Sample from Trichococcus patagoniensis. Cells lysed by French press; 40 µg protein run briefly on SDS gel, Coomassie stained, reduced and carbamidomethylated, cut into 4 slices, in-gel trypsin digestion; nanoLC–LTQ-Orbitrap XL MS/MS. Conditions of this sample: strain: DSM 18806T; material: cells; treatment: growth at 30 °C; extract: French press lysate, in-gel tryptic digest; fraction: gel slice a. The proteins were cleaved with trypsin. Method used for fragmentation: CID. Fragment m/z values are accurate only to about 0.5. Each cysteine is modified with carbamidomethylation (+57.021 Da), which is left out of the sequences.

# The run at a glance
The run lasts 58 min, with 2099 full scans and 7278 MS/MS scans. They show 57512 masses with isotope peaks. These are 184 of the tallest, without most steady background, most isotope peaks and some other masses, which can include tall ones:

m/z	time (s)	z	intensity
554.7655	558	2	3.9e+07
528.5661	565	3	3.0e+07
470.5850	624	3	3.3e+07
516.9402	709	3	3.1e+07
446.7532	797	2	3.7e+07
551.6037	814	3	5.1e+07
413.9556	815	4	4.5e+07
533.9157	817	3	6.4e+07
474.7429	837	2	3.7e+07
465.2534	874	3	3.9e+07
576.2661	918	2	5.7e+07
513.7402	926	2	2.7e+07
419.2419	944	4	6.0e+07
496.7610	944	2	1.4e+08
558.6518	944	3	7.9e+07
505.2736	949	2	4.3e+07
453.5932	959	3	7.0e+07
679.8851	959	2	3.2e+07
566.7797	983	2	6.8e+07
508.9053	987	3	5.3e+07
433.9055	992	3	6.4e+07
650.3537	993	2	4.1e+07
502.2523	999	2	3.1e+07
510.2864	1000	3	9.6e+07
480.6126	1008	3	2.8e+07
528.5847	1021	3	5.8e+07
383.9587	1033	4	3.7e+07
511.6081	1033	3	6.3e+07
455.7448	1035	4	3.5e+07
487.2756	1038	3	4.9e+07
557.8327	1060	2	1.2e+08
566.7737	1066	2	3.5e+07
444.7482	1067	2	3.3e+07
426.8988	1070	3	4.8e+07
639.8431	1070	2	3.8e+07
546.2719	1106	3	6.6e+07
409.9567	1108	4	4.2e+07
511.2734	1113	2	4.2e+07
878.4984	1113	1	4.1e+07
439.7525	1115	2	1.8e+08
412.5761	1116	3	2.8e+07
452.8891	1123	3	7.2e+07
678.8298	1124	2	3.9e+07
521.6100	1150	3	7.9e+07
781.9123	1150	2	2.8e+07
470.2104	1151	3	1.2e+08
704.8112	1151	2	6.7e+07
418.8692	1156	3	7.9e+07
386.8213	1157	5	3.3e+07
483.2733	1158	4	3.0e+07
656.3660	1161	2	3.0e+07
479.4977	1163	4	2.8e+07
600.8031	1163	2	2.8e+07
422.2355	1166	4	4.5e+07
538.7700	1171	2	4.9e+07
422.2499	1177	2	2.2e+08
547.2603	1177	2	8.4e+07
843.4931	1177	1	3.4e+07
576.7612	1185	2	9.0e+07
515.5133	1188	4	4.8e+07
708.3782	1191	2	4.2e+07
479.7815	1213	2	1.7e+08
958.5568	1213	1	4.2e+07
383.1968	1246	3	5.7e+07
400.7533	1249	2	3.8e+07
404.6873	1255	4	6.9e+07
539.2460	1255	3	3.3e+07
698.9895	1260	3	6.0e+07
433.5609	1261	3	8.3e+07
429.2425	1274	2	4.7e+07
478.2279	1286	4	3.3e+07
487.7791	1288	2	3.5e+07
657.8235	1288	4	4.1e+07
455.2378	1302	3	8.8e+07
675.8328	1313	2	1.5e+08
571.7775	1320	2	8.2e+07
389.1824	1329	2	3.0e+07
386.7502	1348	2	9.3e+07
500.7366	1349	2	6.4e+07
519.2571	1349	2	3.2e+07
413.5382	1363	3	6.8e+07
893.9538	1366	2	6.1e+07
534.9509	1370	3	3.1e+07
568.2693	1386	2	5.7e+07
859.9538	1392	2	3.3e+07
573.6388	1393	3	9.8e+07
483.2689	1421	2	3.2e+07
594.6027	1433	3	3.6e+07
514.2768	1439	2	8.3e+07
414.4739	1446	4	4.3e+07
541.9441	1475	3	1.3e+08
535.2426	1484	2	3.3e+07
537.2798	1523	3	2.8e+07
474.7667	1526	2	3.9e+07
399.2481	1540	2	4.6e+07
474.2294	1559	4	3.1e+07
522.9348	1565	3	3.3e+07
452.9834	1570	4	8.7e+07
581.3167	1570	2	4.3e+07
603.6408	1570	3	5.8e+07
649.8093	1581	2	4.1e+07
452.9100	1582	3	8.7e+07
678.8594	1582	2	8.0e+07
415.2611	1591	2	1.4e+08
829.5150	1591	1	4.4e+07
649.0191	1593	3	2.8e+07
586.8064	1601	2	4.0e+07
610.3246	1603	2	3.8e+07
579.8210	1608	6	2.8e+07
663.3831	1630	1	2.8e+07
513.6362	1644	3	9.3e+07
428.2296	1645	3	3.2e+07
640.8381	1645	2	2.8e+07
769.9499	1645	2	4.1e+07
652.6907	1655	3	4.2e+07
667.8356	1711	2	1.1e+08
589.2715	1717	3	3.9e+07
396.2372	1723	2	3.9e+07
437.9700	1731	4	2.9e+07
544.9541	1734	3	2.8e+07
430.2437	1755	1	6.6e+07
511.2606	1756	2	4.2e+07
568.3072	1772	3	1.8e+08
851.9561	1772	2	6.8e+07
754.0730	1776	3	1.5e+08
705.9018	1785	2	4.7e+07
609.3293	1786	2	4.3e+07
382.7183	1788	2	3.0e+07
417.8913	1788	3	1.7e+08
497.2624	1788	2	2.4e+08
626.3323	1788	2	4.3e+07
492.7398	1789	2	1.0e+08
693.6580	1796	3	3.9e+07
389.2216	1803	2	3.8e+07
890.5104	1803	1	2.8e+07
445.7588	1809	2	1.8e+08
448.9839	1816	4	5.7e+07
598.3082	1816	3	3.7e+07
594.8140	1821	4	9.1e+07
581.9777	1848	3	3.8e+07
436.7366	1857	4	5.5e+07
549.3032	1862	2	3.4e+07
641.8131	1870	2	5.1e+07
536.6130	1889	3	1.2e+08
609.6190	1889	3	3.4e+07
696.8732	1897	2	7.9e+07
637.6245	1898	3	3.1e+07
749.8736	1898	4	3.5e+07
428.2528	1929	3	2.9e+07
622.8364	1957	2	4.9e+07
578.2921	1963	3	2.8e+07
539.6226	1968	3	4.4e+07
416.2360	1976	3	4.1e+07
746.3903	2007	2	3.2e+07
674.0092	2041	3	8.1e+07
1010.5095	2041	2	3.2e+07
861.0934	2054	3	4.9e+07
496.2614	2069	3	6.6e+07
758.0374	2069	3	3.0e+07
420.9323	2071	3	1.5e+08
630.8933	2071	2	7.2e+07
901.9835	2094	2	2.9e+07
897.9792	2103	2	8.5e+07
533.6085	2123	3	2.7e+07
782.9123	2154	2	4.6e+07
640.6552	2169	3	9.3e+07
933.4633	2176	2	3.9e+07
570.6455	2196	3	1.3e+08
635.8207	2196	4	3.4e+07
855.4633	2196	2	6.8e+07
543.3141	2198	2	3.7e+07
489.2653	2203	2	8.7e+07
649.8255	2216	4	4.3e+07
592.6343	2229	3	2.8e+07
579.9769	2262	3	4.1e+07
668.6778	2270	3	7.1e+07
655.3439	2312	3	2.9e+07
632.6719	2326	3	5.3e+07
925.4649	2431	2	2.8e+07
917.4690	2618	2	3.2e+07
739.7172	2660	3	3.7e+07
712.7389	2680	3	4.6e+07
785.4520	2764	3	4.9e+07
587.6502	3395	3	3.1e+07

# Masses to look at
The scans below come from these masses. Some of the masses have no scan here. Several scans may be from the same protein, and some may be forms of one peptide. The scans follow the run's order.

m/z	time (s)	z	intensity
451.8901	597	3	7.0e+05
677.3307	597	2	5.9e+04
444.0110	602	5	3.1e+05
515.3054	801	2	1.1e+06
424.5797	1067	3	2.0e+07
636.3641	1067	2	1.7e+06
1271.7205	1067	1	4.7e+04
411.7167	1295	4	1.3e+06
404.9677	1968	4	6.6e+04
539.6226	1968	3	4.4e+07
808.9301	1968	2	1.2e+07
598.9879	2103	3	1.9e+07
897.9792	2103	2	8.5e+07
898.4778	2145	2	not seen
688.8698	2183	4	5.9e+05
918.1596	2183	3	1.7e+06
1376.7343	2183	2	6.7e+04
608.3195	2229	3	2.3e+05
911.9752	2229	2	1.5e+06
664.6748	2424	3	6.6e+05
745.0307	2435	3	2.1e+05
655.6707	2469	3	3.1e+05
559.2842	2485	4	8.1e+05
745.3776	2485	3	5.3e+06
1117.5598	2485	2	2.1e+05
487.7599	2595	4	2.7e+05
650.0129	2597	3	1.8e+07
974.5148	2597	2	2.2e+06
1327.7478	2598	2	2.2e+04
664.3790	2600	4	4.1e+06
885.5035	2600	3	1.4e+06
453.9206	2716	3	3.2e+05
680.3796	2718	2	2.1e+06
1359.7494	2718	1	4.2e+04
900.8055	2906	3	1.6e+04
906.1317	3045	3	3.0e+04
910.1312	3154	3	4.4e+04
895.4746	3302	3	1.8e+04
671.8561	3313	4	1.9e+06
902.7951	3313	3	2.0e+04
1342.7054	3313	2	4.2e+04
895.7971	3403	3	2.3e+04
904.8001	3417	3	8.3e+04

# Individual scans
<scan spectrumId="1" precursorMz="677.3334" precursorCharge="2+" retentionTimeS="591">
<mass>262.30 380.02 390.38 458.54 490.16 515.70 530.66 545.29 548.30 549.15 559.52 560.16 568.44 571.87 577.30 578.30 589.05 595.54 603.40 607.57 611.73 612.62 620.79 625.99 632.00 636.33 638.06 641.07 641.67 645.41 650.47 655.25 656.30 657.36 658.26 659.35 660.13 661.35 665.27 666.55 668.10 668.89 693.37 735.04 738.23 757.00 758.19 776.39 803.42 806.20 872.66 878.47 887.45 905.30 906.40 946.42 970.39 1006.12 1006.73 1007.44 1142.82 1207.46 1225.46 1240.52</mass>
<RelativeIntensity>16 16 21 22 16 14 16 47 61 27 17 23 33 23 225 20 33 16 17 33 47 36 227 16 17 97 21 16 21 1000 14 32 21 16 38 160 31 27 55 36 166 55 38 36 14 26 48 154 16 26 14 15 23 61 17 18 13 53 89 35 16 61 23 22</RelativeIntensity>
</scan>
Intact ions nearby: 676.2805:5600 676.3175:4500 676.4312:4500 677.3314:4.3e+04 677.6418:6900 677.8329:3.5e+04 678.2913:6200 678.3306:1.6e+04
Best match: ISM[+15.9949]TEVEGTKDK
Estimated confidence: secure
Protein: Pyruvate kinase (C8U37_10753, A0A2T5ILI6)
Identified fragments:
ion	m/z
y5	548.30
y7	776.39
y8	905.30
y9	1006.73
y10(2+)	577.30
y11	1240.52
y11(2+)	620.79
b7	806.20
b11	1207.46
y8-18	887.45
b5-18	560.16
b6-18 or y6-18	659.35
parent-18(2+)	668.10
y5 13C	549.15
y8 13C	906.40

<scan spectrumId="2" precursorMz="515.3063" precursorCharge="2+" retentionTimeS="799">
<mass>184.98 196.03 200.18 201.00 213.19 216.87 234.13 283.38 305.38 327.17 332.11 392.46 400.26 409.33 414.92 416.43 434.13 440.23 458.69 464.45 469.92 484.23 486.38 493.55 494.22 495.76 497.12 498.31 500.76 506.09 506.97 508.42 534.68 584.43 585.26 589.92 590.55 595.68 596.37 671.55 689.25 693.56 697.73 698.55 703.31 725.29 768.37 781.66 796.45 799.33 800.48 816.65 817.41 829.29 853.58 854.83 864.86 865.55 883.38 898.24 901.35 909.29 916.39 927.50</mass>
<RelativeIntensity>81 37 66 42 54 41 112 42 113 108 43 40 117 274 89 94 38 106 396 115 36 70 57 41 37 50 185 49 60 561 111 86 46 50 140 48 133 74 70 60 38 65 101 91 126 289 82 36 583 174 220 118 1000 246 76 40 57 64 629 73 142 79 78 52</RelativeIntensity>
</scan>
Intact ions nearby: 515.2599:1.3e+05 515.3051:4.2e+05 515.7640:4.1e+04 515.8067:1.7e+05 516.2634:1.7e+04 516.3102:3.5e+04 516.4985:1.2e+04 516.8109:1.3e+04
Best match: IVNIREASK
Estimated confidence: secure
Protein: Pyruvate kinase (C8U37_10753, A0A2T5ILI6)
Identified fragments:
ion	m/z
y2	234.13
y4	434.13
y6	703.31
y7	817.41
y7(2+)	409.33
y8	916.39
y8(2+)	458.69
b2	213.19
b3	327.17
b4	440.23
b5	596.37
b6	725.29
b7	796.45
b8	883.38
y7-17	800.48
b8-18	865.55
parent-18(2+)	506.09

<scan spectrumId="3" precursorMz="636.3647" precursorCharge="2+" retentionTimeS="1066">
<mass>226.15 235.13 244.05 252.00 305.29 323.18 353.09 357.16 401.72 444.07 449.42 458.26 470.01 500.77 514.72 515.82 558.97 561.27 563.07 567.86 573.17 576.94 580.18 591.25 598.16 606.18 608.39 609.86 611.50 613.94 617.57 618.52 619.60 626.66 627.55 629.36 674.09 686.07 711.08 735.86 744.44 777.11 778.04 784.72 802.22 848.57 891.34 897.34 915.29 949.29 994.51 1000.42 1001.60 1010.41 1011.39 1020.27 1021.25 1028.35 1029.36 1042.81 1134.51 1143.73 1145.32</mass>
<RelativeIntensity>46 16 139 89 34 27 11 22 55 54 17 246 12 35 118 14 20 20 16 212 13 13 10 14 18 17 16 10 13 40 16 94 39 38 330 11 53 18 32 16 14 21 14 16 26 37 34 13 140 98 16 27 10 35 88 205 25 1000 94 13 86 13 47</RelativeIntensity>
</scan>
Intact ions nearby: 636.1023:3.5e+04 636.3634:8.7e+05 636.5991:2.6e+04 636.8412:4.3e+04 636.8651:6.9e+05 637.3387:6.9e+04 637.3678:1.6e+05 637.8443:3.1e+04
Best match: HNATHIQIIPK
Estimated confidence: secure
Protein: Pyruvate kinase (C8U37_10753, A0A2T5ILI6)
Identified fragments:
ion	m/z
y2	244.05
y3	357.16
y8	949.29
y9	1020.27
y10	1134.51
y10(2+)	567.86
b2	252.00
b3	323.18
b5	561.27
b6	674.09
b7	802.22
b7(2+)	401.72
b8	915.29
b8(2+)	458.26
b9	1028.35
b9(2+)	514.72
b9-18	1010.41
b9-17	1011.39
a9	1000.42
parent-18(2+)	627.55
y9 13C	1021.25
b9 13C	1029.36

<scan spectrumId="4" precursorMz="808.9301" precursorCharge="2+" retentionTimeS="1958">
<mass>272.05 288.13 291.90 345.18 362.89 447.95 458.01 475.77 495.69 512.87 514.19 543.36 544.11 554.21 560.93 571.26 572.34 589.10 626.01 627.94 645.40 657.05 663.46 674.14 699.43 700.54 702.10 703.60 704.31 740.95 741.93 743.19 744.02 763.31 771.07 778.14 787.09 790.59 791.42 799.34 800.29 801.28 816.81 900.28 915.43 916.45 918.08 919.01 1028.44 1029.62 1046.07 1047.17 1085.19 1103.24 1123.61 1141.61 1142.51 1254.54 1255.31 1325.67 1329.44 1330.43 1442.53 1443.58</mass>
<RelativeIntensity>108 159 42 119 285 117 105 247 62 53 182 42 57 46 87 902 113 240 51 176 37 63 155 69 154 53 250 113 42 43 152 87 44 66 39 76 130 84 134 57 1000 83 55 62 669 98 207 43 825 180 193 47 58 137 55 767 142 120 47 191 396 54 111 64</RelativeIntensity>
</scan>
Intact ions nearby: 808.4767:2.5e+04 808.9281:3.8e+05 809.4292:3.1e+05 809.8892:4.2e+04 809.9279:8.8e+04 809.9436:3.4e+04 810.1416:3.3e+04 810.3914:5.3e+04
Best match: MCAILLDTKGPEIR
Estimated confidence: secure
Protein: Pyruvate kinase (C8U37_10753, A0A2T5ILI6)
Identified fragments:
ion	m/z
y2	288.13
y4	514.19
y6	699.43
y7	800.29
y8	915.43
y9	1028.44
y10	1141.61
y11	1254.54
y11(2+)	627.94
y12	1325.67
y12(2+)	663.46
y13(2+)	743.19
b2	291.90
b3	362.89
b5	589.10
b6	702.10
b8	918.08
b10	1103.24
b12	1329.44
b13	1442.53
y5-17	554.21
y10-18	1123.61
b4-18	458.01
b7-18	799.34
b8-18	900.28
b10-18	1085.19
a4	447.95
a6	674.14
y5 or y10(2+)	571.26
y6 13C	700.54
y7 13C	801.28
y8 13C	916.45
b8 13C	919.01
y9 13C	1029.62
y10 13C	1142.51
b12 13C	1330.43
b13 13C	1443.58

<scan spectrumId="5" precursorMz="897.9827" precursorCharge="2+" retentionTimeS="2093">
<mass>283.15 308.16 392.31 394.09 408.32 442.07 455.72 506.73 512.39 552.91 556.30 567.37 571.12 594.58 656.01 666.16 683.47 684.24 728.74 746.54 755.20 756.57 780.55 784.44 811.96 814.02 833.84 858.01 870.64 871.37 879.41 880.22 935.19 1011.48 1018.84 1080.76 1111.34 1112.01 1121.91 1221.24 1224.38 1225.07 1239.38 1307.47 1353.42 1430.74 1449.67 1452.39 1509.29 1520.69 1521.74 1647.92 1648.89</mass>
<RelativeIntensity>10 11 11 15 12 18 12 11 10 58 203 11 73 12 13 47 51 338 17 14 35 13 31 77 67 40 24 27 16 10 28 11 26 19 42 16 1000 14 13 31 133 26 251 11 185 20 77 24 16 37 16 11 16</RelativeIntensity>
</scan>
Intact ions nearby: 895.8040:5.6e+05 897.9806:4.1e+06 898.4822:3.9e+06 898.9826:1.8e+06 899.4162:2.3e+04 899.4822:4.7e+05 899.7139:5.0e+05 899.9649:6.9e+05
Best match: GDLGVEIPTEEVPIAQK
Estimated confidence: secure
Protein: Pyruvate kinase (C8U37_10753, A0A2T5ILI6)
Identified fragments:
ion	m/z
y5	556.30
y7	784.44
y10	1111.34
y11	1224.38
y12	1353.42
y14(2+)	755.20
y15(2+)	811.96
b6	571.12
b7	684.24
b12	1239.38
b14	1449.67
b15	1520.69
b6-18	552.91
b7-18	666.16
b15 13C	1521.74

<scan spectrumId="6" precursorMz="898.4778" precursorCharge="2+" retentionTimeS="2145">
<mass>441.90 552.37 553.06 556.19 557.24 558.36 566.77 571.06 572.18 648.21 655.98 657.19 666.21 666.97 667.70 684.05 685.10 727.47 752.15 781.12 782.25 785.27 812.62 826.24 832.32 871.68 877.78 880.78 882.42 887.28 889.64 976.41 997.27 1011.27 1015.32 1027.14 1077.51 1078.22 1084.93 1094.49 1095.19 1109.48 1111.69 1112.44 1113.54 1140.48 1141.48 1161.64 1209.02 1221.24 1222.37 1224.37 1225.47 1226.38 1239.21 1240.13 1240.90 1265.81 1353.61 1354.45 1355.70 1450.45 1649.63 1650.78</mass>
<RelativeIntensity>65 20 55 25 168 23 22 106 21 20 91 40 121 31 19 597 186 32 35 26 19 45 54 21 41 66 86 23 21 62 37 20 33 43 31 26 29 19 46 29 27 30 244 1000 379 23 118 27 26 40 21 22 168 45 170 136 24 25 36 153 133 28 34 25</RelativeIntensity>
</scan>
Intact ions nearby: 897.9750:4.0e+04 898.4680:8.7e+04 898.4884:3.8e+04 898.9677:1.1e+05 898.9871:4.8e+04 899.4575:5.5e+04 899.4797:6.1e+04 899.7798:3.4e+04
Compared with scan 5, the neutral mass is about 0.99 Da heavier. Shared peaks include scan 5's b6, b7 and b12.
Best match: GDLGVEIPTEEVPIAQ[+0.9840]K
Estimated confidence: probable
Protein: Pyruvate kinase (C8U37_10753, A0A2T5ILI6)
Identified fragments:
ion	m/z
y5	557.24
y7	785.27
y9	1015.32
y10	1112.44
y11	1225.47
y12	1354.45
b6	571.06
b7	684.05
b8	781.12
b9	882.42
b10	1011.27
b11	1140.48
b12	1239.21
b16	1649.63
y9-18	997.27
y10-18	1094.49
b6-18	553.06
b7-18	666.21
b12-18	1221.24
y6 or a7	655.98
y5 13C	558.36
b6 13C	572.18
b7 13C	685.10
y10 13C	1113.54
b12-18 13C	1222.37
y11 13C	1226.38
b12 13C	1240.13
b16 13C	1650.78

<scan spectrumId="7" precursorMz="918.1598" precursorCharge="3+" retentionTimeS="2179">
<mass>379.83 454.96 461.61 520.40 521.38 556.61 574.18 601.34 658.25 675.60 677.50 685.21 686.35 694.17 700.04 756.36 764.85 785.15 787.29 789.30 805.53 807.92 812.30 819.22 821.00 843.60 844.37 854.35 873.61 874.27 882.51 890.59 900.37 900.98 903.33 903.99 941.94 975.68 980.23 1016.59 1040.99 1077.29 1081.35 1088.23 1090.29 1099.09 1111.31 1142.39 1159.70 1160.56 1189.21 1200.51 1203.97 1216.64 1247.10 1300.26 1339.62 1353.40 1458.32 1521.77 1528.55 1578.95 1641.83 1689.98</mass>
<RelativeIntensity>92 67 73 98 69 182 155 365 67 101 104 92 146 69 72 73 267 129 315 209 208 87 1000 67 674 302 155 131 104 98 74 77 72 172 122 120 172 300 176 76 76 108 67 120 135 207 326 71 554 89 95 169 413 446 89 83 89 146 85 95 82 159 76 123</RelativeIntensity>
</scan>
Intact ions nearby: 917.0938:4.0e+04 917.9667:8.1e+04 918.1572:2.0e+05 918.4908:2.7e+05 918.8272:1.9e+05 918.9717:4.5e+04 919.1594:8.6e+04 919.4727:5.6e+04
Compared with scan 5, the neutral mass is about 957.51 Da heavier. The peaks in common include scan 5's y10 and y12. Shifted by that mass: scan 5's b6 to 1528.55 (b15 here), b7 to 1641.83 (b16 here).
Best match: VSQGLM[+15.9949]VARGDLGVEIPTEEVPIAQK
Estimated confidence: probable
Protein: Pyruvate kinase (C8U37_10753, A0A2T5ILI6)
Identified fragments:
ion	m/z
y10	1111.31
y12	1353.40
y12(2+)	677.50
b13	1300.26
b14(2+)	700.04
b15	1528.55
b15(2+)	764.85
b16	1641.83
b16(2+)	821.00
b21(2+)	1099.09
b23(2+)	1203.97
b8-17	785.15
y15(2+) or b16-18(2+)	812.30
y18(2+) or b19-18(2+)	975.68
b21-17(2+) or b21-18(2+)	1090.29

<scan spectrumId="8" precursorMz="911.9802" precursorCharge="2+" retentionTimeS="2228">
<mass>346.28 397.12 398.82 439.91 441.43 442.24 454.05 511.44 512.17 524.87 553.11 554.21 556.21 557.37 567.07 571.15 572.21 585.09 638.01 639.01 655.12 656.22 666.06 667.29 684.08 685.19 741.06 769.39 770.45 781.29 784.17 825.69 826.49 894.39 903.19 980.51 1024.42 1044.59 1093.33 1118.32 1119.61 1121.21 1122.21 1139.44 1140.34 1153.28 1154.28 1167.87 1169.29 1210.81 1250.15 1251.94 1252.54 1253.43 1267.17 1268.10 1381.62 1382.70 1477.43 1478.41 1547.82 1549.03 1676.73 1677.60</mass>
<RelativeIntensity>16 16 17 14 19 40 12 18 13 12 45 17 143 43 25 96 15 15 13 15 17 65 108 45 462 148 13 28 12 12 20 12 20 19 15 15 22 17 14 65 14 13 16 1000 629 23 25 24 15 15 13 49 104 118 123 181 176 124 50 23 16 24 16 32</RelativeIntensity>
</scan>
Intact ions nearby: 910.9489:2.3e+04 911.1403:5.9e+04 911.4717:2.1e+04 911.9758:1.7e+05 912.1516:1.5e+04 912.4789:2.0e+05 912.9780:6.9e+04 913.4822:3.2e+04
Compared with scan 5, this peptide measures about 27.99 Da heavier. Recurring here: that scan's b6, b7 and y5. Moved by the same mass, divided by the ion's charge: that scan's b14 to 1477.43, y10 to 1139.44, y11 to 1252.54, y12 to 1381.62, y14(2+) to 769.39.
Best match: GDLGVEIPT[+27.9949]EEVPIAQK
Estimated confidence: probable
Protein: Pyruvate kinase (C8U37_10753, A0A2T5ILI6)
Identified fragments:
ion	m/z
y5	556.21
y10	1139.44
y11	1252.54
y12	1381.62
y14(2+)	769.39
b6	571.15
b7	684.08
b14	1477.43
y9-18	1024.42
b6-18	553.11
b7-18	666.06
a7	656.22
b6-18 13C	554.21
y5 13C	557.37
b6 13C	572.21
b7 13C	685.19
y10 13C	1140.34
y12 13C	1382.70
b14 13C	1478.41

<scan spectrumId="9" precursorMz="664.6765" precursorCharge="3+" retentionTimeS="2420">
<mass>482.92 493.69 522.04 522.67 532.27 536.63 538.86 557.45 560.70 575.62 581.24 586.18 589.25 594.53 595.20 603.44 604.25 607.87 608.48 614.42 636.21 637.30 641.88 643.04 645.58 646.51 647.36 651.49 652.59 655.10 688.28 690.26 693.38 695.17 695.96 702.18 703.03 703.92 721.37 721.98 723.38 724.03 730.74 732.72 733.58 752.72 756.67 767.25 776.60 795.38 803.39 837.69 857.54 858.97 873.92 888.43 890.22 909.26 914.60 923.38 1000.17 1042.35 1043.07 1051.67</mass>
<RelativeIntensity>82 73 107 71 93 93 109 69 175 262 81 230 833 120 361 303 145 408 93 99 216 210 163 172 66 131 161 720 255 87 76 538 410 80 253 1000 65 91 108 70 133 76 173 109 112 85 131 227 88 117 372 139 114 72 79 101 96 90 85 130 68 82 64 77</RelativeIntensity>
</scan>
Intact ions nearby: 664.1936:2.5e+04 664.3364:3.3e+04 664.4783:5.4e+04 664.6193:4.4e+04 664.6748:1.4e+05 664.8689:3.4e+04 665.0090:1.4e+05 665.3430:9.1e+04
Best match: TNNM[+15.9949]KDGIVSLITGET[+27.9949]VR
Estimated confidence: probable
Protein: Pyruvate kinase (C8U37_10753, A0A2T5ILI6)
Identified fragments:
ion	m/z
y4	532.27
y5	589.25
y6	690.26
y7	803.39
y11(2+)	608.48
b10(2+)	538.86
b11(2+)	595.20
b14(2+)	730.74
b15(2+)	795.38
b13-18(2+)	693.38
b14-18(2+)	721.98
b13(2+) or b6-18	702.18

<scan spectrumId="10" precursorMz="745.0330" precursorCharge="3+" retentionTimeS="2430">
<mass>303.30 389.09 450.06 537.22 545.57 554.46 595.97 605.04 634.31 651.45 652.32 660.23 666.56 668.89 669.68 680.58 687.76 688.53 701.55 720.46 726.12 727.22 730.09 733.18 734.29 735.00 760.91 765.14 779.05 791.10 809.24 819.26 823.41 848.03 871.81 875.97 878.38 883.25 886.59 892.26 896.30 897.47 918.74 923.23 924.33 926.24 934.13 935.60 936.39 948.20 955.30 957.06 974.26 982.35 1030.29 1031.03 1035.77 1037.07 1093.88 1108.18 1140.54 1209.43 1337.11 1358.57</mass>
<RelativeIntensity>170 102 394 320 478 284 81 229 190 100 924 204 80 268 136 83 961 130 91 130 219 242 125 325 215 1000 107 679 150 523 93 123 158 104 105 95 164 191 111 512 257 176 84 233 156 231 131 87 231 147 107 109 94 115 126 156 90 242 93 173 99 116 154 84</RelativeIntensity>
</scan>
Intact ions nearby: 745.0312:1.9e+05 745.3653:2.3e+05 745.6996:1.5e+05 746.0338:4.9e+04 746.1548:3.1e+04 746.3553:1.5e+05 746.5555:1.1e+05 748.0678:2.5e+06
Best match: CN[-17.0265]ALGKPVITATQMLDSM[+15.9949]QR
Estimated confidence: uncertain
Protein: Pyruvate kinase (C8U37_10753, A0A2T5ILI6), if the peptide is right
Identified fragments:
ion	m/z
y3	450.06
y4	537.22
y5	652.32
y6	765.14
y7	896.30
y19(2+)	1037.07
b8	823.41
b9	936.39
b12	1209.43
b14(2+)	735.00
b15(2+)	791.10
b17(2+)	892.26
b19(2+)	1030.29
y7-18	878.38
b18-18(2+)	957.06
y7 13C	897.47

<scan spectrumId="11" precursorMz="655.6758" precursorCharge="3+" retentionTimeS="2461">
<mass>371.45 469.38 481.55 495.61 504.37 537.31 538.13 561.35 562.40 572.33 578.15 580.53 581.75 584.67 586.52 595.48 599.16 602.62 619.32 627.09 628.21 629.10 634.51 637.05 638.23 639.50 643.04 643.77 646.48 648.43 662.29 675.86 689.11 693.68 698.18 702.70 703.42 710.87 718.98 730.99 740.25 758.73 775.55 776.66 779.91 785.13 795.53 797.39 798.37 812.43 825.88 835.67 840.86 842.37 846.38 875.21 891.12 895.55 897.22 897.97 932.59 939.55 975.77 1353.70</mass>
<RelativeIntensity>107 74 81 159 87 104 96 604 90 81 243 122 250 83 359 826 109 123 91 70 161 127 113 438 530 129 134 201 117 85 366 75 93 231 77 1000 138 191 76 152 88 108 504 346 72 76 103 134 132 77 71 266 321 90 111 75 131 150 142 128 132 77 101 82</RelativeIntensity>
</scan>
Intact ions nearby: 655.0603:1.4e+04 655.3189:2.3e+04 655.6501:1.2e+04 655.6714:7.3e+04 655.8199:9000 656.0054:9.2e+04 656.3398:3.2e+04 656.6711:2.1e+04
Best match: TN[+0.9840]NM[+15.9949]KDGIVSLITGETVR
Estimated confidence: uncertain
Alternatives: TNN[+0.9840]M[+15.9949]KDGIVSLITGETVR, outside chance
Same sequence; the site is what is uncertain.
Protein: Pyruvate kinase (C8U37_10753, A0A2T5ILI6)
Identified fragments (first sequence):
ion	m/z
y4	504.37
y5	561.35
y6	662.29
y7	775.55
y9	975.77
y16(2+)	875.21
y17(2+)	932.59
b11(2+)	595.48
b13(2+)	702.70
b16(2+)	846.38
y5 13C	562.40

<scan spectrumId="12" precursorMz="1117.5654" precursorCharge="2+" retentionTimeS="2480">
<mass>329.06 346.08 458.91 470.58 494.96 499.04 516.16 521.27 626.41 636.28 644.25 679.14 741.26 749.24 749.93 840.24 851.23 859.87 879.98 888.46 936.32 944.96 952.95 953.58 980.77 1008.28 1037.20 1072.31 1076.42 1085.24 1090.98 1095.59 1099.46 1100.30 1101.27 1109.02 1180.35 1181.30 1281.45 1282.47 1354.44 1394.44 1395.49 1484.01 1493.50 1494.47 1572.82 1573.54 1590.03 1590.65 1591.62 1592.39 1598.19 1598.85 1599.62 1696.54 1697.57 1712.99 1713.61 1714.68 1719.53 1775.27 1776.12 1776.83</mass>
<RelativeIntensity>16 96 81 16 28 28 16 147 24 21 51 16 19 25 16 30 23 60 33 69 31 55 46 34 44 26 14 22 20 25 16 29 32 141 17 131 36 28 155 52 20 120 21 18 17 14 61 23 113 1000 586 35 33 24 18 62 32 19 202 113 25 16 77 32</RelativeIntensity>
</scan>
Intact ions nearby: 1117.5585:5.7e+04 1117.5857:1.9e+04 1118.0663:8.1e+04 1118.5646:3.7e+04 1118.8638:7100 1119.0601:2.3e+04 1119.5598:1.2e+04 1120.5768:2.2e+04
Best match: CNALGKPVITATQMLDSMQR
Estimated confidence: secure
Protein: Pyruvate kinase (C8U37_10753, A0A2T5ILI6)
Identified fragments:
ion	m/z
y4	521.27
y5	636.28
y6	749.24
y8	1008.28
y10	1180.35
y11	1281.45
y12	1394.44
y14	1590.65
y15(2+)	859.87
y16(2+)	888.46
y17(2+)	944.96
b3	346.08
b4	458.91
b6	644.25
b7	741.26
b8	840.24
b9	953.58
b15	1598.85
b16	1713.61
y14-18	1572.82
y14-17	1573.54
b5-17	499.04
b9-17	936.32
y10 13C	1181.30
y11 13C	1282.47
y12 13C	1395.49
y14 13C	1591.62
b16 13C	1714.68

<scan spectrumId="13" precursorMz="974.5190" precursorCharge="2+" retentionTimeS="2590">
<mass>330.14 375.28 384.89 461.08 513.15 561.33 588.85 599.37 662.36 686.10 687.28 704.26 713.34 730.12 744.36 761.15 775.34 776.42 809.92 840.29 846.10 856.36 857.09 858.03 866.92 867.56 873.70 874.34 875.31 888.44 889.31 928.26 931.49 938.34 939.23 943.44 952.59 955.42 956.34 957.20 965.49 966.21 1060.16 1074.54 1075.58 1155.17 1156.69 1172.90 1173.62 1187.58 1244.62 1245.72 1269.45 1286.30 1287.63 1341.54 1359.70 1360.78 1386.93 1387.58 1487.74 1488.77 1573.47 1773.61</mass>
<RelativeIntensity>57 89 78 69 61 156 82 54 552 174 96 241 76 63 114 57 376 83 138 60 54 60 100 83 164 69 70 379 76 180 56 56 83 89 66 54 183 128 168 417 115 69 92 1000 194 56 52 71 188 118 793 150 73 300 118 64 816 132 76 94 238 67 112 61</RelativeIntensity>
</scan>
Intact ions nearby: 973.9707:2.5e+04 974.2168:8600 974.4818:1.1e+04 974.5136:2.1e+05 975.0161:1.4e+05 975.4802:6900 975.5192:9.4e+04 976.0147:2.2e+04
Best match: TNNMKDGIVSLITGETVR
Estimated confidence: secure
Protein: Pyruvate kinase (C8U37_10753, A0A2T5ILI6)
Identified fragments:
ion	m/z
y3	375.28
y5	561.33
y6	662.36
y7	775.34
y8	888.44
y10	1074.54
y11	1187.58
y12	1244.62
y13	1359.70
y14	1487.74
y15(2+)	809.92
y16(2+)	866.92
b3	330.14
b4	461.08
b6	704.26
b7	761.15
b8	874.34
b11	1173.62
b13	1387.58
y13-18	1341.54
b8-18	856.36
b9-18	955.42
b9-17	956.34
b12-17	1269.45
y14(2+) or b7-17	744.36
parent-18(2+)	965.49
y7 13C	776.42
b8 13C	875.31
y8 13C	889.31
y10 13C	1075.58
y12 13C	1245.72
y13 13C	1360.78
y14 13C	1488.77

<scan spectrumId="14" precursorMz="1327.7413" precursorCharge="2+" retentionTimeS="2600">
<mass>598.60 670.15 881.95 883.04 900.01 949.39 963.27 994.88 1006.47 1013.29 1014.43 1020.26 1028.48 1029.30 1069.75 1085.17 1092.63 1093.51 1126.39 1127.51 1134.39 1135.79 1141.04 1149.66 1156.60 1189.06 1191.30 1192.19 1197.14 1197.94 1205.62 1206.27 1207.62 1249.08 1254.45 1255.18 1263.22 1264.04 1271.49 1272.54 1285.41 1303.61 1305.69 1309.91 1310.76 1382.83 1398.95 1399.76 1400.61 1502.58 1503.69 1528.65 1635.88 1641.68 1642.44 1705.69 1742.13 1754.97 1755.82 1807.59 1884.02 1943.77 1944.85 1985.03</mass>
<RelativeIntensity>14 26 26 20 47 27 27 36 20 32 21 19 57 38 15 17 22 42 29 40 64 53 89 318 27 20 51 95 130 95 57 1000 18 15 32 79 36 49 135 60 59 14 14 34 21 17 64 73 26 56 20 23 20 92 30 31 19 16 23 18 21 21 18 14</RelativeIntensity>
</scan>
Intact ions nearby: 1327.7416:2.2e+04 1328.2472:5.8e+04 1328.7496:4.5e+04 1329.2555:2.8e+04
Against scan 3, this peptide measures about 1382.75 Da heavier. Shared peaks include scan 3's y8 and y10. Shifted by that mass, divided by the ion's charge: scan 3's b3 to 1705.69 (b16 here), b5 to 1943.77 (b18 here), b8(2+) to 1149.66 (b21(2+) here), b9(2+) to 1206.27 (b22(2+) here).
Best match: ASDVLAITEILEKHNATHIQIIPK
Estimated confidence: secure
Protein: Pyruvate kinase (C8U37_10753, A0A2T5ILI6)
Identified fragments:
ion	m/z
y8	949.39
y10	1134.39
y11	1271.49
y12	1399.76
y13	1528.65
y14	1641.68
y16	1884.02
b7	670.15
b10	1013.29
b11	1126.39
b16	1705.69
b18	1943.77
b21(2+)	1149.66
b22(2+)	1206.27
b14-18	1502.58
b22-18(2+)	1197.14
b10 13C	1014.43
y11 13C	1272.54
y12 13C	1400.61
b18 13C	1944.85

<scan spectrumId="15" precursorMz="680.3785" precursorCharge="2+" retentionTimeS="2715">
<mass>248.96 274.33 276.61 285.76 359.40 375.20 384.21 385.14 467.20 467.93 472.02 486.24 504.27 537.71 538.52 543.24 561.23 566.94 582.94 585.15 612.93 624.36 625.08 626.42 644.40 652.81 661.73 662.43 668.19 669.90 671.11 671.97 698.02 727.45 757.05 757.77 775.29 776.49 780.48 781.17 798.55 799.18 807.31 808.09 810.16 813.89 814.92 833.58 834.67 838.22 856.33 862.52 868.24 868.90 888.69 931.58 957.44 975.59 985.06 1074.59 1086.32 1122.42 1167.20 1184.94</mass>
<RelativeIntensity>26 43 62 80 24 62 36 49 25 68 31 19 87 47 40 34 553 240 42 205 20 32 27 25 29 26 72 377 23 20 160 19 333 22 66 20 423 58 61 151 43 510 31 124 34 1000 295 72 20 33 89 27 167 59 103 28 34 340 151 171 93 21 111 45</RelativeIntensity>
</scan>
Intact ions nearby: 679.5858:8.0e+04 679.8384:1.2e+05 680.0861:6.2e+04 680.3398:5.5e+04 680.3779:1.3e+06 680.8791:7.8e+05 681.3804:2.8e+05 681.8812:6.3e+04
Against scan 13, this peptide measures about 588.28 Da lighter. The peaks in common include that scan's y3, y5, y6, y7 and y10. Shifted by that mass: scan 13's b11 to 585.15 (b6 here), b13 to 799.18 (b8 here).
Best match: DGIVSLITGETVR
Estimated confidence: secure
Protein: Pyruvate kinase (C8U37_10753, A0A2T5ILI6)
Identified fragments:
ion	m/z
y3	375.20
y4	504.27
y5	561.23
y6	662.43
y7	775.29
y9	975.59
y10	1074.59
y10(2+)	537.71
b4	385.14
b5	472.02
b6	585.15
b7	698.02
b8	799.18
b9	856.33
b11	1086.32
y4-18	486.24
y5-18	543.24
b8-18	781.17
b9-18	838.22
parent-18(2+)	671.11
y7 13C	776.49

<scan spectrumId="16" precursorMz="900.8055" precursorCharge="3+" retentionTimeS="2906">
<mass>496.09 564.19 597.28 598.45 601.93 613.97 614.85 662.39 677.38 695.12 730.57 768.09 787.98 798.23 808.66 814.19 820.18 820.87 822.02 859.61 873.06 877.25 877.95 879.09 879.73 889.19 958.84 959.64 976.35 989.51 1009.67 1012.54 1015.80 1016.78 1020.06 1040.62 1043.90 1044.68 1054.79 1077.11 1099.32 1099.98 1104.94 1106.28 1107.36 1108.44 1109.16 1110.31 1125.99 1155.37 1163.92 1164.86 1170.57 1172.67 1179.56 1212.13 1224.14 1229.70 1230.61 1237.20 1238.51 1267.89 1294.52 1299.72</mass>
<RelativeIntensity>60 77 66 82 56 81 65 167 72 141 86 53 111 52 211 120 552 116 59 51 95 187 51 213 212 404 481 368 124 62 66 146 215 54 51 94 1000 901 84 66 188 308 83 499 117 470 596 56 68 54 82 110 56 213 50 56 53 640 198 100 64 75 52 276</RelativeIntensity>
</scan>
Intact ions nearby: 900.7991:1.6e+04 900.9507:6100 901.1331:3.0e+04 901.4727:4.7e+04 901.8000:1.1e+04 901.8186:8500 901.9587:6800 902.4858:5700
Best match: IENQEGLDNIDEILKVSQGLM[+15.9949]VAR
Estimated confidence: secure
Protein: Pyruvate kinase (C8U37_10753, A0A2T5ILI6)
Identified fragments:
ion	m/z
y6	662.39
y8	877.25
y9	976.35
y13(2+)	730.57
y14(2+)	787.98
y17(2+)	958.84
y18(2+)	1015.80
y19(2+)	1043.90
y20(2+)	1108.44
y21(2+)	1172.67
y22(2+)	1229.70
y22(3+)	820.18
b5	613.97
b18(2+)	1020.06
b20(2+)	1104.94

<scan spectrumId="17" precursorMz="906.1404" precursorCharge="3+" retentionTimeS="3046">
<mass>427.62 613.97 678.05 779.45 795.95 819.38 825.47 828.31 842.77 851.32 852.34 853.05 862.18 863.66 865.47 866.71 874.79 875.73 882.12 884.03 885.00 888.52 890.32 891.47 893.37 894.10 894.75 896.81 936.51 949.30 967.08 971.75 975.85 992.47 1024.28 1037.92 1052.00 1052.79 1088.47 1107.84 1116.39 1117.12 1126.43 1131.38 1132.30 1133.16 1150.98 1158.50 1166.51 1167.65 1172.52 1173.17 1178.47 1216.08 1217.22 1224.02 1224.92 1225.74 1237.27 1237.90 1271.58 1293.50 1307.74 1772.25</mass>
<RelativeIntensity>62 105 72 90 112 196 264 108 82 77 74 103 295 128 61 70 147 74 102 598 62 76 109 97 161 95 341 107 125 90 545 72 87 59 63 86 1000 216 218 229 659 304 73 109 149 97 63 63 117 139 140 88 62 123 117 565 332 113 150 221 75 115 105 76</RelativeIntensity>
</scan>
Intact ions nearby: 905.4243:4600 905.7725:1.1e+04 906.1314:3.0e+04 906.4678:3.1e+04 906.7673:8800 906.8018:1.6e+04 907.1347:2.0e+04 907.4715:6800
Best match: IENQEGLDNIDEILKVSQGLM[+31.9898]VAR
Estimated confidence: outside chance
Protein: Pyruvate kinase (C8U37_10753, A0A2T5ILI6), if the peptide is right
Identified fragments:
ion	m/z
y8	893.37
y9	992.47
y14(2+)	795.95
y17(2+)	967.08
y19(2+)	1052.00
y20(2+)	1116.39
y22(2+)	1237.90
y22(3+)	825.47
b10	1126.43
b23(2+)	1271.58

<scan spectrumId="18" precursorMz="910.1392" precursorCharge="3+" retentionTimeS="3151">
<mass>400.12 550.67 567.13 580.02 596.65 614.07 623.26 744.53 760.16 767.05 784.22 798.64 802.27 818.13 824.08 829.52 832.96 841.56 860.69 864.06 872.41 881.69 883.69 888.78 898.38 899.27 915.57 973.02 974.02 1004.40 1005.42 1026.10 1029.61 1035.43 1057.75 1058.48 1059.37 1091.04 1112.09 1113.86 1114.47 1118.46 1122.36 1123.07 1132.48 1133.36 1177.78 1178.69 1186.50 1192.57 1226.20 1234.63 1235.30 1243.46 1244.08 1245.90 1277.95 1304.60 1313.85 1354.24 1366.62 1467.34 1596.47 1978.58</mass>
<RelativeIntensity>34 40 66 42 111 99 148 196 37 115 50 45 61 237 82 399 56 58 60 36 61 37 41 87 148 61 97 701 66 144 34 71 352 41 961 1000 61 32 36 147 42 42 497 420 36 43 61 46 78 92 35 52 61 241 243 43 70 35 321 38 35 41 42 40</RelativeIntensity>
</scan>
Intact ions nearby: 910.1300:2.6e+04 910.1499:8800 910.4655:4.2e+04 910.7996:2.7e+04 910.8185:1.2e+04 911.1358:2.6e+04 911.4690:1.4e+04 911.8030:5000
Best match: IENQEGLDNIDEILKVS[+27.9949]QGLM[+15.9949]VAR
Estimated confidence: uncertain
Protein: Pyruvate kinase (C8U37_10753, A0A2T5ILI6), if the peptide is right
Identified fragments:
ion	m/z
y9	1004.40
y10	1132.48
y11(2+)	623.26
y13(2+)	744.53
y14(2+)	802.27
y16(2+)	915.57
y17(2+)	973.02
y18(2+)	1029.61
y19(2+)	1058.48
y20(2+)	1122.36
y21(2+)	1186.50
y22(2+)	1244.08
y22(3+)	829.52
b5	614.07
b7	784.22
b21(2+)	1192.57
b23(2+)	1277.95
y20-18(2+)	1113.86
y21-18(2+)	1177.78
y22-18(2+)	1234.63
y9 13C	1005.42

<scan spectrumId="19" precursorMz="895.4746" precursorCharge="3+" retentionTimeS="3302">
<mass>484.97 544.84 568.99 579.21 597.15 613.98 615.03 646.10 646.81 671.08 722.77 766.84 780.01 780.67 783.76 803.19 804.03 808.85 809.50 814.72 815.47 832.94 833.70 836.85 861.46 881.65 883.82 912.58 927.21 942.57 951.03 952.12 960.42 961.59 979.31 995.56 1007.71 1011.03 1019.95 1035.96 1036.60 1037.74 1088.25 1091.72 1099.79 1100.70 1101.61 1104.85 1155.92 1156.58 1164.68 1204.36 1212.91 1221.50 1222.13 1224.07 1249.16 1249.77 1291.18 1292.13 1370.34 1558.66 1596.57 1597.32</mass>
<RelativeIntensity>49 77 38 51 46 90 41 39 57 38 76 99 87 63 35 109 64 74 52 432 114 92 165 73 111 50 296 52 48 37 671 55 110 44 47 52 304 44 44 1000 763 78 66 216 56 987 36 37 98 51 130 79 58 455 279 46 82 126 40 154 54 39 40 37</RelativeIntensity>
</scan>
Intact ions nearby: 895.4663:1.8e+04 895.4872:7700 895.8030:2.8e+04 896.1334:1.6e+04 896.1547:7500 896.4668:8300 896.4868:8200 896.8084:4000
Against scan 16, this peptide measures about 15.99 Da lighter. Recurring here: scan 16's b5 and b18(2+). Shifted by that mass, divided by the ion's charge: that scan's y8 to 861.46, y9 to 960.42, y14(2+) to 780.01, y17(2+) to 951.03, y18(2+) to 1007.71.
Best match: IENQEGLDNIDEILKVSQGLMVAR
Estimated confidence: secure
Protein: Pyruvate kinase (C8U37_10753, A0A2T5ILI6)
Identified fragments:
ion	m/z
y8	861.46
y9	960.42
y10(2+)	544.84
y14	1558.66
y14(2+)	780.01
y17(2+)	951.03
y18(2+)	1007.71
y19(2+)	1035.96
y20(2+)	1100.70
y21(2+)	1164.68
y22(2+)	1221.50
y22(3+)	814.72
b4	484.97
b5	613.98
b6	671.08
b12	1370.34
b14	1596.57
b16(2+)	912.58
b18(2+)	1019.95
y20-18(2+)	1091.72
b5-17	597.15
y21-18(2+) or y21-17(2+)	1155.92
b5 13C	615.03
y9 13C	961.59

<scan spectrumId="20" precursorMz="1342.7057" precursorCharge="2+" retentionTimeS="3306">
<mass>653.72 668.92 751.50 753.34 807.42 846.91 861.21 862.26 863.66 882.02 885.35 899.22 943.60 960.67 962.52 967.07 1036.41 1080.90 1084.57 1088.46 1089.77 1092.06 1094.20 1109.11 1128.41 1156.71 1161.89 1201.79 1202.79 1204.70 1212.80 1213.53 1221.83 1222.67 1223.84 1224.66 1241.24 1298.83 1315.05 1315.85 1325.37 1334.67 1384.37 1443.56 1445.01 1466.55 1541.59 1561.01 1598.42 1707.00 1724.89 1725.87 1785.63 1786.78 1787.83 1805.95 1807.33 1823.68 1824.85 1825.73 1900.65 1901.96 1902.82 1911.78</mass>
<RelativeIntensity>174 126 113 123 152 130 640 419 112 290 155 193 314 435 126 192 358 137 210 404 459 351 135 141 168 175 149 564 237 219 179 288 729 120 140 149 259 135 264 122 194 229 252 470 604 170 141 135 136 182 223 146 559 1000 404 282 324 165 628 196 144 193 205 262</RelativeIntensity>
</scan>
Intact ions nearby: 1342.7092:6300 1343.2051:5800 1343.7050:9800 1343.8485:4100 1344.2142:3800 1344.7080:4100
Same neutral mass as scan 19, at another charge and at about the same time. Recurring here: scan 19's y8, y19(2+) and y22(2+).
Best match: IENQEGLDNIDEILKVSQGLMVAR
Estimated confidence: probable
Protein: Pyruvate kinase (C8U37_10753, A0A2T5ILI6)
Identified fragments:
ion	m/z
y8	861.21
y10	1088.46
y11	1201.79
y13	1443.56
y16	1785.63
y17	1900.65
y19(2+)	1036.41
y22(2+)	1221.83
b8	899.22
b11	1241.24
b15	1724.89
b16	1823.68
y14-17	1541.59
b8-17	882.02
b13-17	1466.55
a11	1213.53
y8 13C	862.26
y11 13C	1202.79
b15 13C	1725.87

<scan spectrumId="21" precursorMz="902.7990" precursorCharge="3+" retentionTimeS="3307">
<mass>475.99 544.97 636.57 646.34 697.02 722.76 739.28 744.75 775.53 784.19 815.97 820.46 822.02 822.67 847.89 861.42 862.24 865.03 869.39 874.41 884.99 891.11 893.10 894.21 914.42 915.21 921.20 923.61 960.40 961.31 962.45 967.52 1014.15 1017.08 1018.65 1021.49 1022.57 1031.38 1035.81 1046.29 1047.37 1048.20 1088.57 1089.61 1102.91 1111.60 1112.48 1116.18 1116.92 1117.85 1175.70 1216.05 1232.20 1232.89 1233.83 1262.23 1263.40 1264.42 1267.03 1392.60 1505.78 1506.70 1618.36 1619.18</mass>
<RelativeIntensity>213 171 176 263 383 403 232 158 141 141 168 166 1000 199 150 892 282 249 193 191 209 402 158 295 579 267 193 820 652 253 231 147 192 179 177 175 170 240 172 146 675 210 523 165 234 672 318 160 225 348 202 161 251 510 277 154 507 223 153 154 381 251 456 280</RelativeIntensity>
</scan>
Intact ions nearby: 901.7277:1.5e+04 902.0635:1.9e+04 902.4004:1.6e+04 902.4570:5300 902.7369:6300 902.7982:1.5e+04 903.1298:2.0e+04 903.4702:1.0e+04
Against scan 19, this peptide measures about 21.97 Da heavier. Recurring here: that scan's y8, y9 and y10(2+). Shifted by that mass, divided by the ion's charge: that scan's b12 to 1392.60, b16(2+) to 923.61, b18(2+) to 1031.38, y18(2+) to 1018.65, y19(2+) to 1047.37.
Best match: IENQEGLDNIDEILKVSQGLMVAR + a sodium ion in place of a proton (+21.982 Da) (site open)
Estimated confidence: probable
Protein: Pyruvate kinase (C8U37_10753, A0A2T5ILI6)
Identified fragments:
ion	m/z
y6	646.34
y8	861.42
y9	960.40
y10	1088.57
y10(2+)	544.97
y13(2+)	722.76
y18(2+)	1018.65
y19(2+)	1047.37
y20(2+)	1111.60
y21(2+)	1175.70
y22(2+)	1232.89
y22(3+)	822.02
b8	921.20
b11	1263.40
b12	1392.60
b12(2+)	697.02
b13	1505.78
b15(2+)	874.41
b16(2+)	923.61
b18(2+)	1031.38
b20(2+)	1116.18
b23(2+)	1267.03
b16-18(2+)	914.42
y4 or y13-18(3+)	475.99
b7 or y21(3+)	784.19
b15-18(2+) or y23(3+)	865.03
y8 13C	862.24
y9 13C	961.31
y10 13C	1089.61
b11 13C	1264.42
b13 13C	1506.70

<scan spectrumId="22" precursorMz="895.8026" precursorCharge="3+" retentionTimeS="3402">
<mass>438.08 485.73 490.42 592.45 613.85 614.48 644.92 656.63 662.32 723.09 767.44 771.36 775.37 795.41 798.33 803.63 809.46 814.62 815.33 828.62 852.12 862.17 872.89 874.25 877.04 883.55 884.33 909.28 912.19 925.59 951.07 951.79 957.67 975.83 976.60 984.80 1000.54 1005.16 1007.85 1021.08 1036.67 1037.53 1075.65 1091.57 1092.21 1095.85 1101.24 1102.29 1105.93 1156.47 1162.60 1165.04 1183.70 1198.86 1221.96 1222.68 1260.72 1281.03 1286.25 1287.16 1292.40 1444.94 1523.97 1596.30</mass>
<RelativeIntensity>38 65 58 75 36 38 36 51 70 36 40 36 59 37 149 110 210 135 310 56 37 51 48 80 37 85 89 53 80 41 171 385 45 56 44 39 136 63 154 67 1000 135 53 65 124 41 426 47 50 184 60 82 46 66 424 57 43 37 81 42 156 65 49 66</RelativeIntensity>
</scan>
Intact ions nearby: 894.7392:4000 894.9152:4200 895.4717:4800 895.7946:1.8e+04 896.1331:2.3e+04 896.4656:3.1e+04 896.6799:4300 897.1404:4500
Compared with scan 19, this peptide measures about 0.98 Da heavier. The peaks in common include that scan's b5, y18(2+), y21(2+) and y22(2+).
Best match: IENQEGLDNIDEILKVSQ[+0.9840]GLMVAR
Estimated confidence: probable
Protein: Pyruvate kinase (C8U37_10753, A0A2T5ILI6)
Identified fragments:
ion	m/z
y7	775.37
y13	1444.94
y13(2+)	723.09
y17(2+)	951.79
y18(2+)	1007.85
y19(2+)	1036.67
y20(2+)	1101.24
y21(2+)	1165.04
y22(2+)	1221.96
y22(3+)	815.33
b5	614.48
y20-18(2+)	1092.21
b7-17	767.44
y22-18(3+) or y22-17(3+)	809.46
y21-18(2+) or y21-17(2+)	1156.47

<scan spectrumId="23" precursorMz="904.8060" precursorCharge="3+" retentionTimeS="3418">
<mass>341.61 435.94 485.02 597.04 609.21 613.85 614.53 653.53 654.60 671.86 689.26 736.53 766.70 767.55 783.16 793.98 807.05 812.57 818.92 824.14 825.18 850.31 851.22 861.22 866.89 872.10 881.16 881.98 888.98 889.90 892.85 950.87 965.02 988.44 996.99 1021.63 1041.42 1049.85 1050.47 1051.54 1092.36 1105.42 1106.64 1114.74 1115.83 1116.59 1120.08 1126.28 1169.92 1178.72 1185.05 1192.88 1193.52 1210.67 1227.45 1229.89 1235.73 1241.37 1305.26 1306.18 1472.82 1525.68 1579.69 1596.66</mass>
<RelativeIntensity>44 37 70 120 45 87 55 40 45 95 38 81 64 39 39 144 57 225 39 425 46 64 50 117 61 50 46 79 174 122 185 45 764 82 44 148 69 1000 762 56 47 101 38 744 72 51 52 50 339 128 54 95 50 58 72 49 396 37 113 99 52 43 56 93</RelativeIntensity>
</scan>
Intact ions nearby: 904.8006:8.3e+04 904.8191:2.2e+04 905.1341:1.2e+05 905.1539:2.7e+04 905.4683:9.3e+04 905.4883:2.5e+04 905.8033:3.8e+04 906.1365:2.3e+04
Compared with scan 19, the neutral mass is about 27.99 Da heavier. Recurring here: that scan's b4 and b14. Shifted by that mass, divided by the ion's charge: scan 19's y9 to 988.44, y14(2+) to 793.98, y17(2+) to 965.02, y18(2+) to 1021.63, y19(2+) to 1049.85.
Best match: IENQEGLDNIDEILKVS[+27.9949]QGLMVAR
Estimated confidence: favoured
Protein: Pyruvate kinase (C8U37_10753, A0A2T5ILI6), if the peptide is right
Identified fragments:
ion	m/z
y9	988.44
y12(2+)	671.86
y13(2+)	736.53
y14(2+)	793.98
y15(2+)	850.31
y17(2+)	965.02
y18(2+)	1021.63
y19(2+)	1049.85
y20(2+)	1114.74
y21(2+)	1178.72
y22(2+)	1235.73
y22(3+)	824.14
b4	485.02
b10	1126.28
b11	1241.37
b14	1596.66
y20-18(2+)	1105.42
y23-18(3+)	861.22
b5-17	597.04
b14-17	1579.69

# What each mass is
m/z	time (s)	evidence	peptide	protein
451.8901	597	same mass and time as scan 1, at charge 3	ISM[+15.9949]TEVEGTKDK	Pyruvate kinase (A0A2T5ILI6)
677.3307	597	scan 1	ISM[+15.9949]TEVEGTKDK	Pyruvate kinase (A0A2T5ILI6)
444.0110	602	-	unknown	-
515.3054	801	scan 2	IVNIREASK	Pyruvate kinase (A0A2T5ILI6)
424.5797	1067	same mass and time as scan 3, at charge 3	HNATHIQIIPK	Pyruvate kinase (A0A2T5ILI6)
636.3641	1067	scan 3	HNATHIQIIPK	Pyruvate kinase (A0A2T5ILI6)
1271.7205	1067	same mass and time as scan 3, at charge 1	HNATHIQIIPK	Pyruvate kinase (A0A2T5ILI6)
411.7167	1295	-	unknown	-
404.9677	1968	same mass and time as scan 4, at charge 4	MCAILLDTKGPEIR	Pyruvate kinase (A0A2T5ILI6)
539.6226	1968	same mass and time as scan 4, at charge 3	MCAILLDTKGPEIR	Pyruvate kinase (A0A2T5ILI6)
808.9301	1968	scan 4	MCAILLDTKGPEIR	Pyruvate kinase (A0A2T5ILI6)
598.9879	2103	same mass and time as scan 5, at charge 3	GDLGVEIPTEEVPIAQK	Pyruvate kinase (A0A2T5ILI6)
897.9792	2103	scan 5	GDLGVEIPTEEVPIAQK	Pyruvate kinase (A0A2T5ILI6)
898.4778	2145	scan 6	GDLGVEIPTEEVPIAQ[+0.9840]K	Pyruvate kinase (A0A2T5ILI6)
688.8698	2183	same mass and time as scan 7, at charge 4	VSQGLM[+15.9949]VARGDLGVEIPTEEVPIAQK	Pyruvate kinase (A0A2T5ILI6)
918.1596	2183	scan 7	VSQGLM[+15.9949]VARGDLGVEIPTEEVPIAQK	Pyruvate kinase (A0A2T5ILI6)
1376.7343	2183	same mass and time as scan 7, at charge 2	VSQGLM[+15.9949]VARGDLGVEIPTEEVPIAQK	Pyruvate kinase (A0A2T5ILI6)
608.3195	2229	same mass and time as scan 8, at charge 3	GDLGVEIPT[+27.9949]EEVPIAQK	Pyruvate kinase (A0A2T5ILI6)
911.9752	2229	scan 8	GDLGVEIPT[+27.9949]EEVPIAQK	Pyruvate kinase (A0A2T5ILI6)
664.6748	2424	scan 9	TNNM[+15.9949]KDGIVSLITGET[+27.9949]VR	Pyruvate kinase (A0A2T5ILI6)
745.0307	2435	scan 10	CN[-17.0265]ALGKPVITATQMLDSM[+15.9949]QR (uncertain)	Pyruvate kinase (A0A2T5ILI6), if the peptide is right
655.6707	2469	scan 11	TN[+0.9840]NM[+15.9949]KDGIVSLITGETVR (site uncertain)	Pyruvate kinase (A0A2T5ILI6)
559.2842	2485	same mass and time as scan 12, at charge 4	CNALGKPVITATQMLDSMQR	Pyruvate kinase (A0A2T5ILI6)
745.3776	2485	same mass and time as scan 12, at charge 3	CNALGKPVITATQMLDSMQR	Pyruvate kinase (A0A2T5ILI6)
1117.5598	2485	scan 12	CNALGKPVITATQMLDSMQR	Pyruvate kinase (A0A2T5ILI6)
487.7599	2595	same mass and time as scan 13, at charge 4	TNNMKDGIVSLITGETVR	Pyruvate kinase (A0A2T5ILI6)
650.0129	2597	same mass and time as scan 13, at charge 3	TNNMKDGIVSLITGETVR	Pyruvate kinase (A0A2T5ILI6)
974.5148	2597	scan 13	TNNMKDGIVSLITGETVR	Pyruvate kinase (A0A2T5ILI6)
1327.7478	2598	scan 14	ASDVLAITEILEKHNATHIQIIPK	Pyruvate kinase (A0A2T5ILI6)
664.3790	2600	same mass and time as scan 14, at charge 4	ASDVLAITEILEKHNATHIQIIPK	Pyruvate kinase (A0A2T5ILI6)
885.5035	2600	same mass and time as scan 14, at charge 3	ASDVLAITEILEKHNATHIQIIPK	Pyruvate kinase (A0A2T5ILI6)
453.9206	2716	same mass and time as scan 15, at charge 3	DGIVSLITGETVR	Pyruvate kinase (A0A2T5ILI6)
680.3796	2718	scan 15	DGIVSLITGETVR	Pyruvate kinase (A0A2T5ILI6)
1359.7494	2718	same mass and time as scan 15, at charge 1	DGIVSLITGETVR	Pyruvate kinase (A0A2T5ILI6)
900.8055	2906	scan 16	IENQEGLDNIDEILKVSQGLM[+15.9949]VAR	Pyruvate kinase (A0A2T5ILI6)
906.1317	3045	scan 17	IENQEGLDNIDEILKVSQGLM[+31.9898]VAR (only a guess)	Pyruvate kinase (A0A2T5ILI6), if the peptide is right
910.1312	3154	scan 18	IENQEGLDNIDEILKVS[+27.9949]QGLM[+15.9949]VAR (only a guess)	Pyruvate kinase (A0A2T5ILI6), if the peptide is right
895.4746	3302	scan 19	IENQEGLDNIDEILKVSQGLMVAR	Pyruvate kinase (A0A2T5ILI6)
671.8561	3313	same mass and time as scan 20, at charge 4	IENQEGLDNIDEILKVSQGLMVAR	Pyruvate kinase (A0A2T5ILI6)
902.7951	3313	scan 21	IENQEGLDNIDEILKVSQGLMVAR and a sodium ion in place of a proton (+21.982 Da), position not fixed by the fragments	Pyruvate kinase (A0A2T5ILI6)
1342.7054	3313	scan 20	IENQEGLDNIDEILKVSQGLMVAR	Pyruvate kinase (A0A2T5ILI6)
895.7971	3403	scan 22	IENQEGLDNIDEILKVSQ[+0.9840]GLMVAR	Pyruvate kinase (A0A2T5ILI6)
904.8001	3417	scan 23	IENQEGLDNIDEILKVS[+27.9949]QGLMVAR (uncertain)	Pyruvate kinase (A0A2T5ILI6), if the peptide is right

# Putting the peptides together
- Scans 1, 2, 3, 4, 5, 6, 7, 8, 9, 11, 12, 13, 14, 15, 16, 19, 20, 21 and 22: 11 peptides of Pyruvate kinase (C8U37_10753, A0A2T5ILI6). These scans cover residues 47-55, 60-103, 197-261 and 267-286 of its 585 residues. Scans 10, 17, 18 and 23 may belong here too.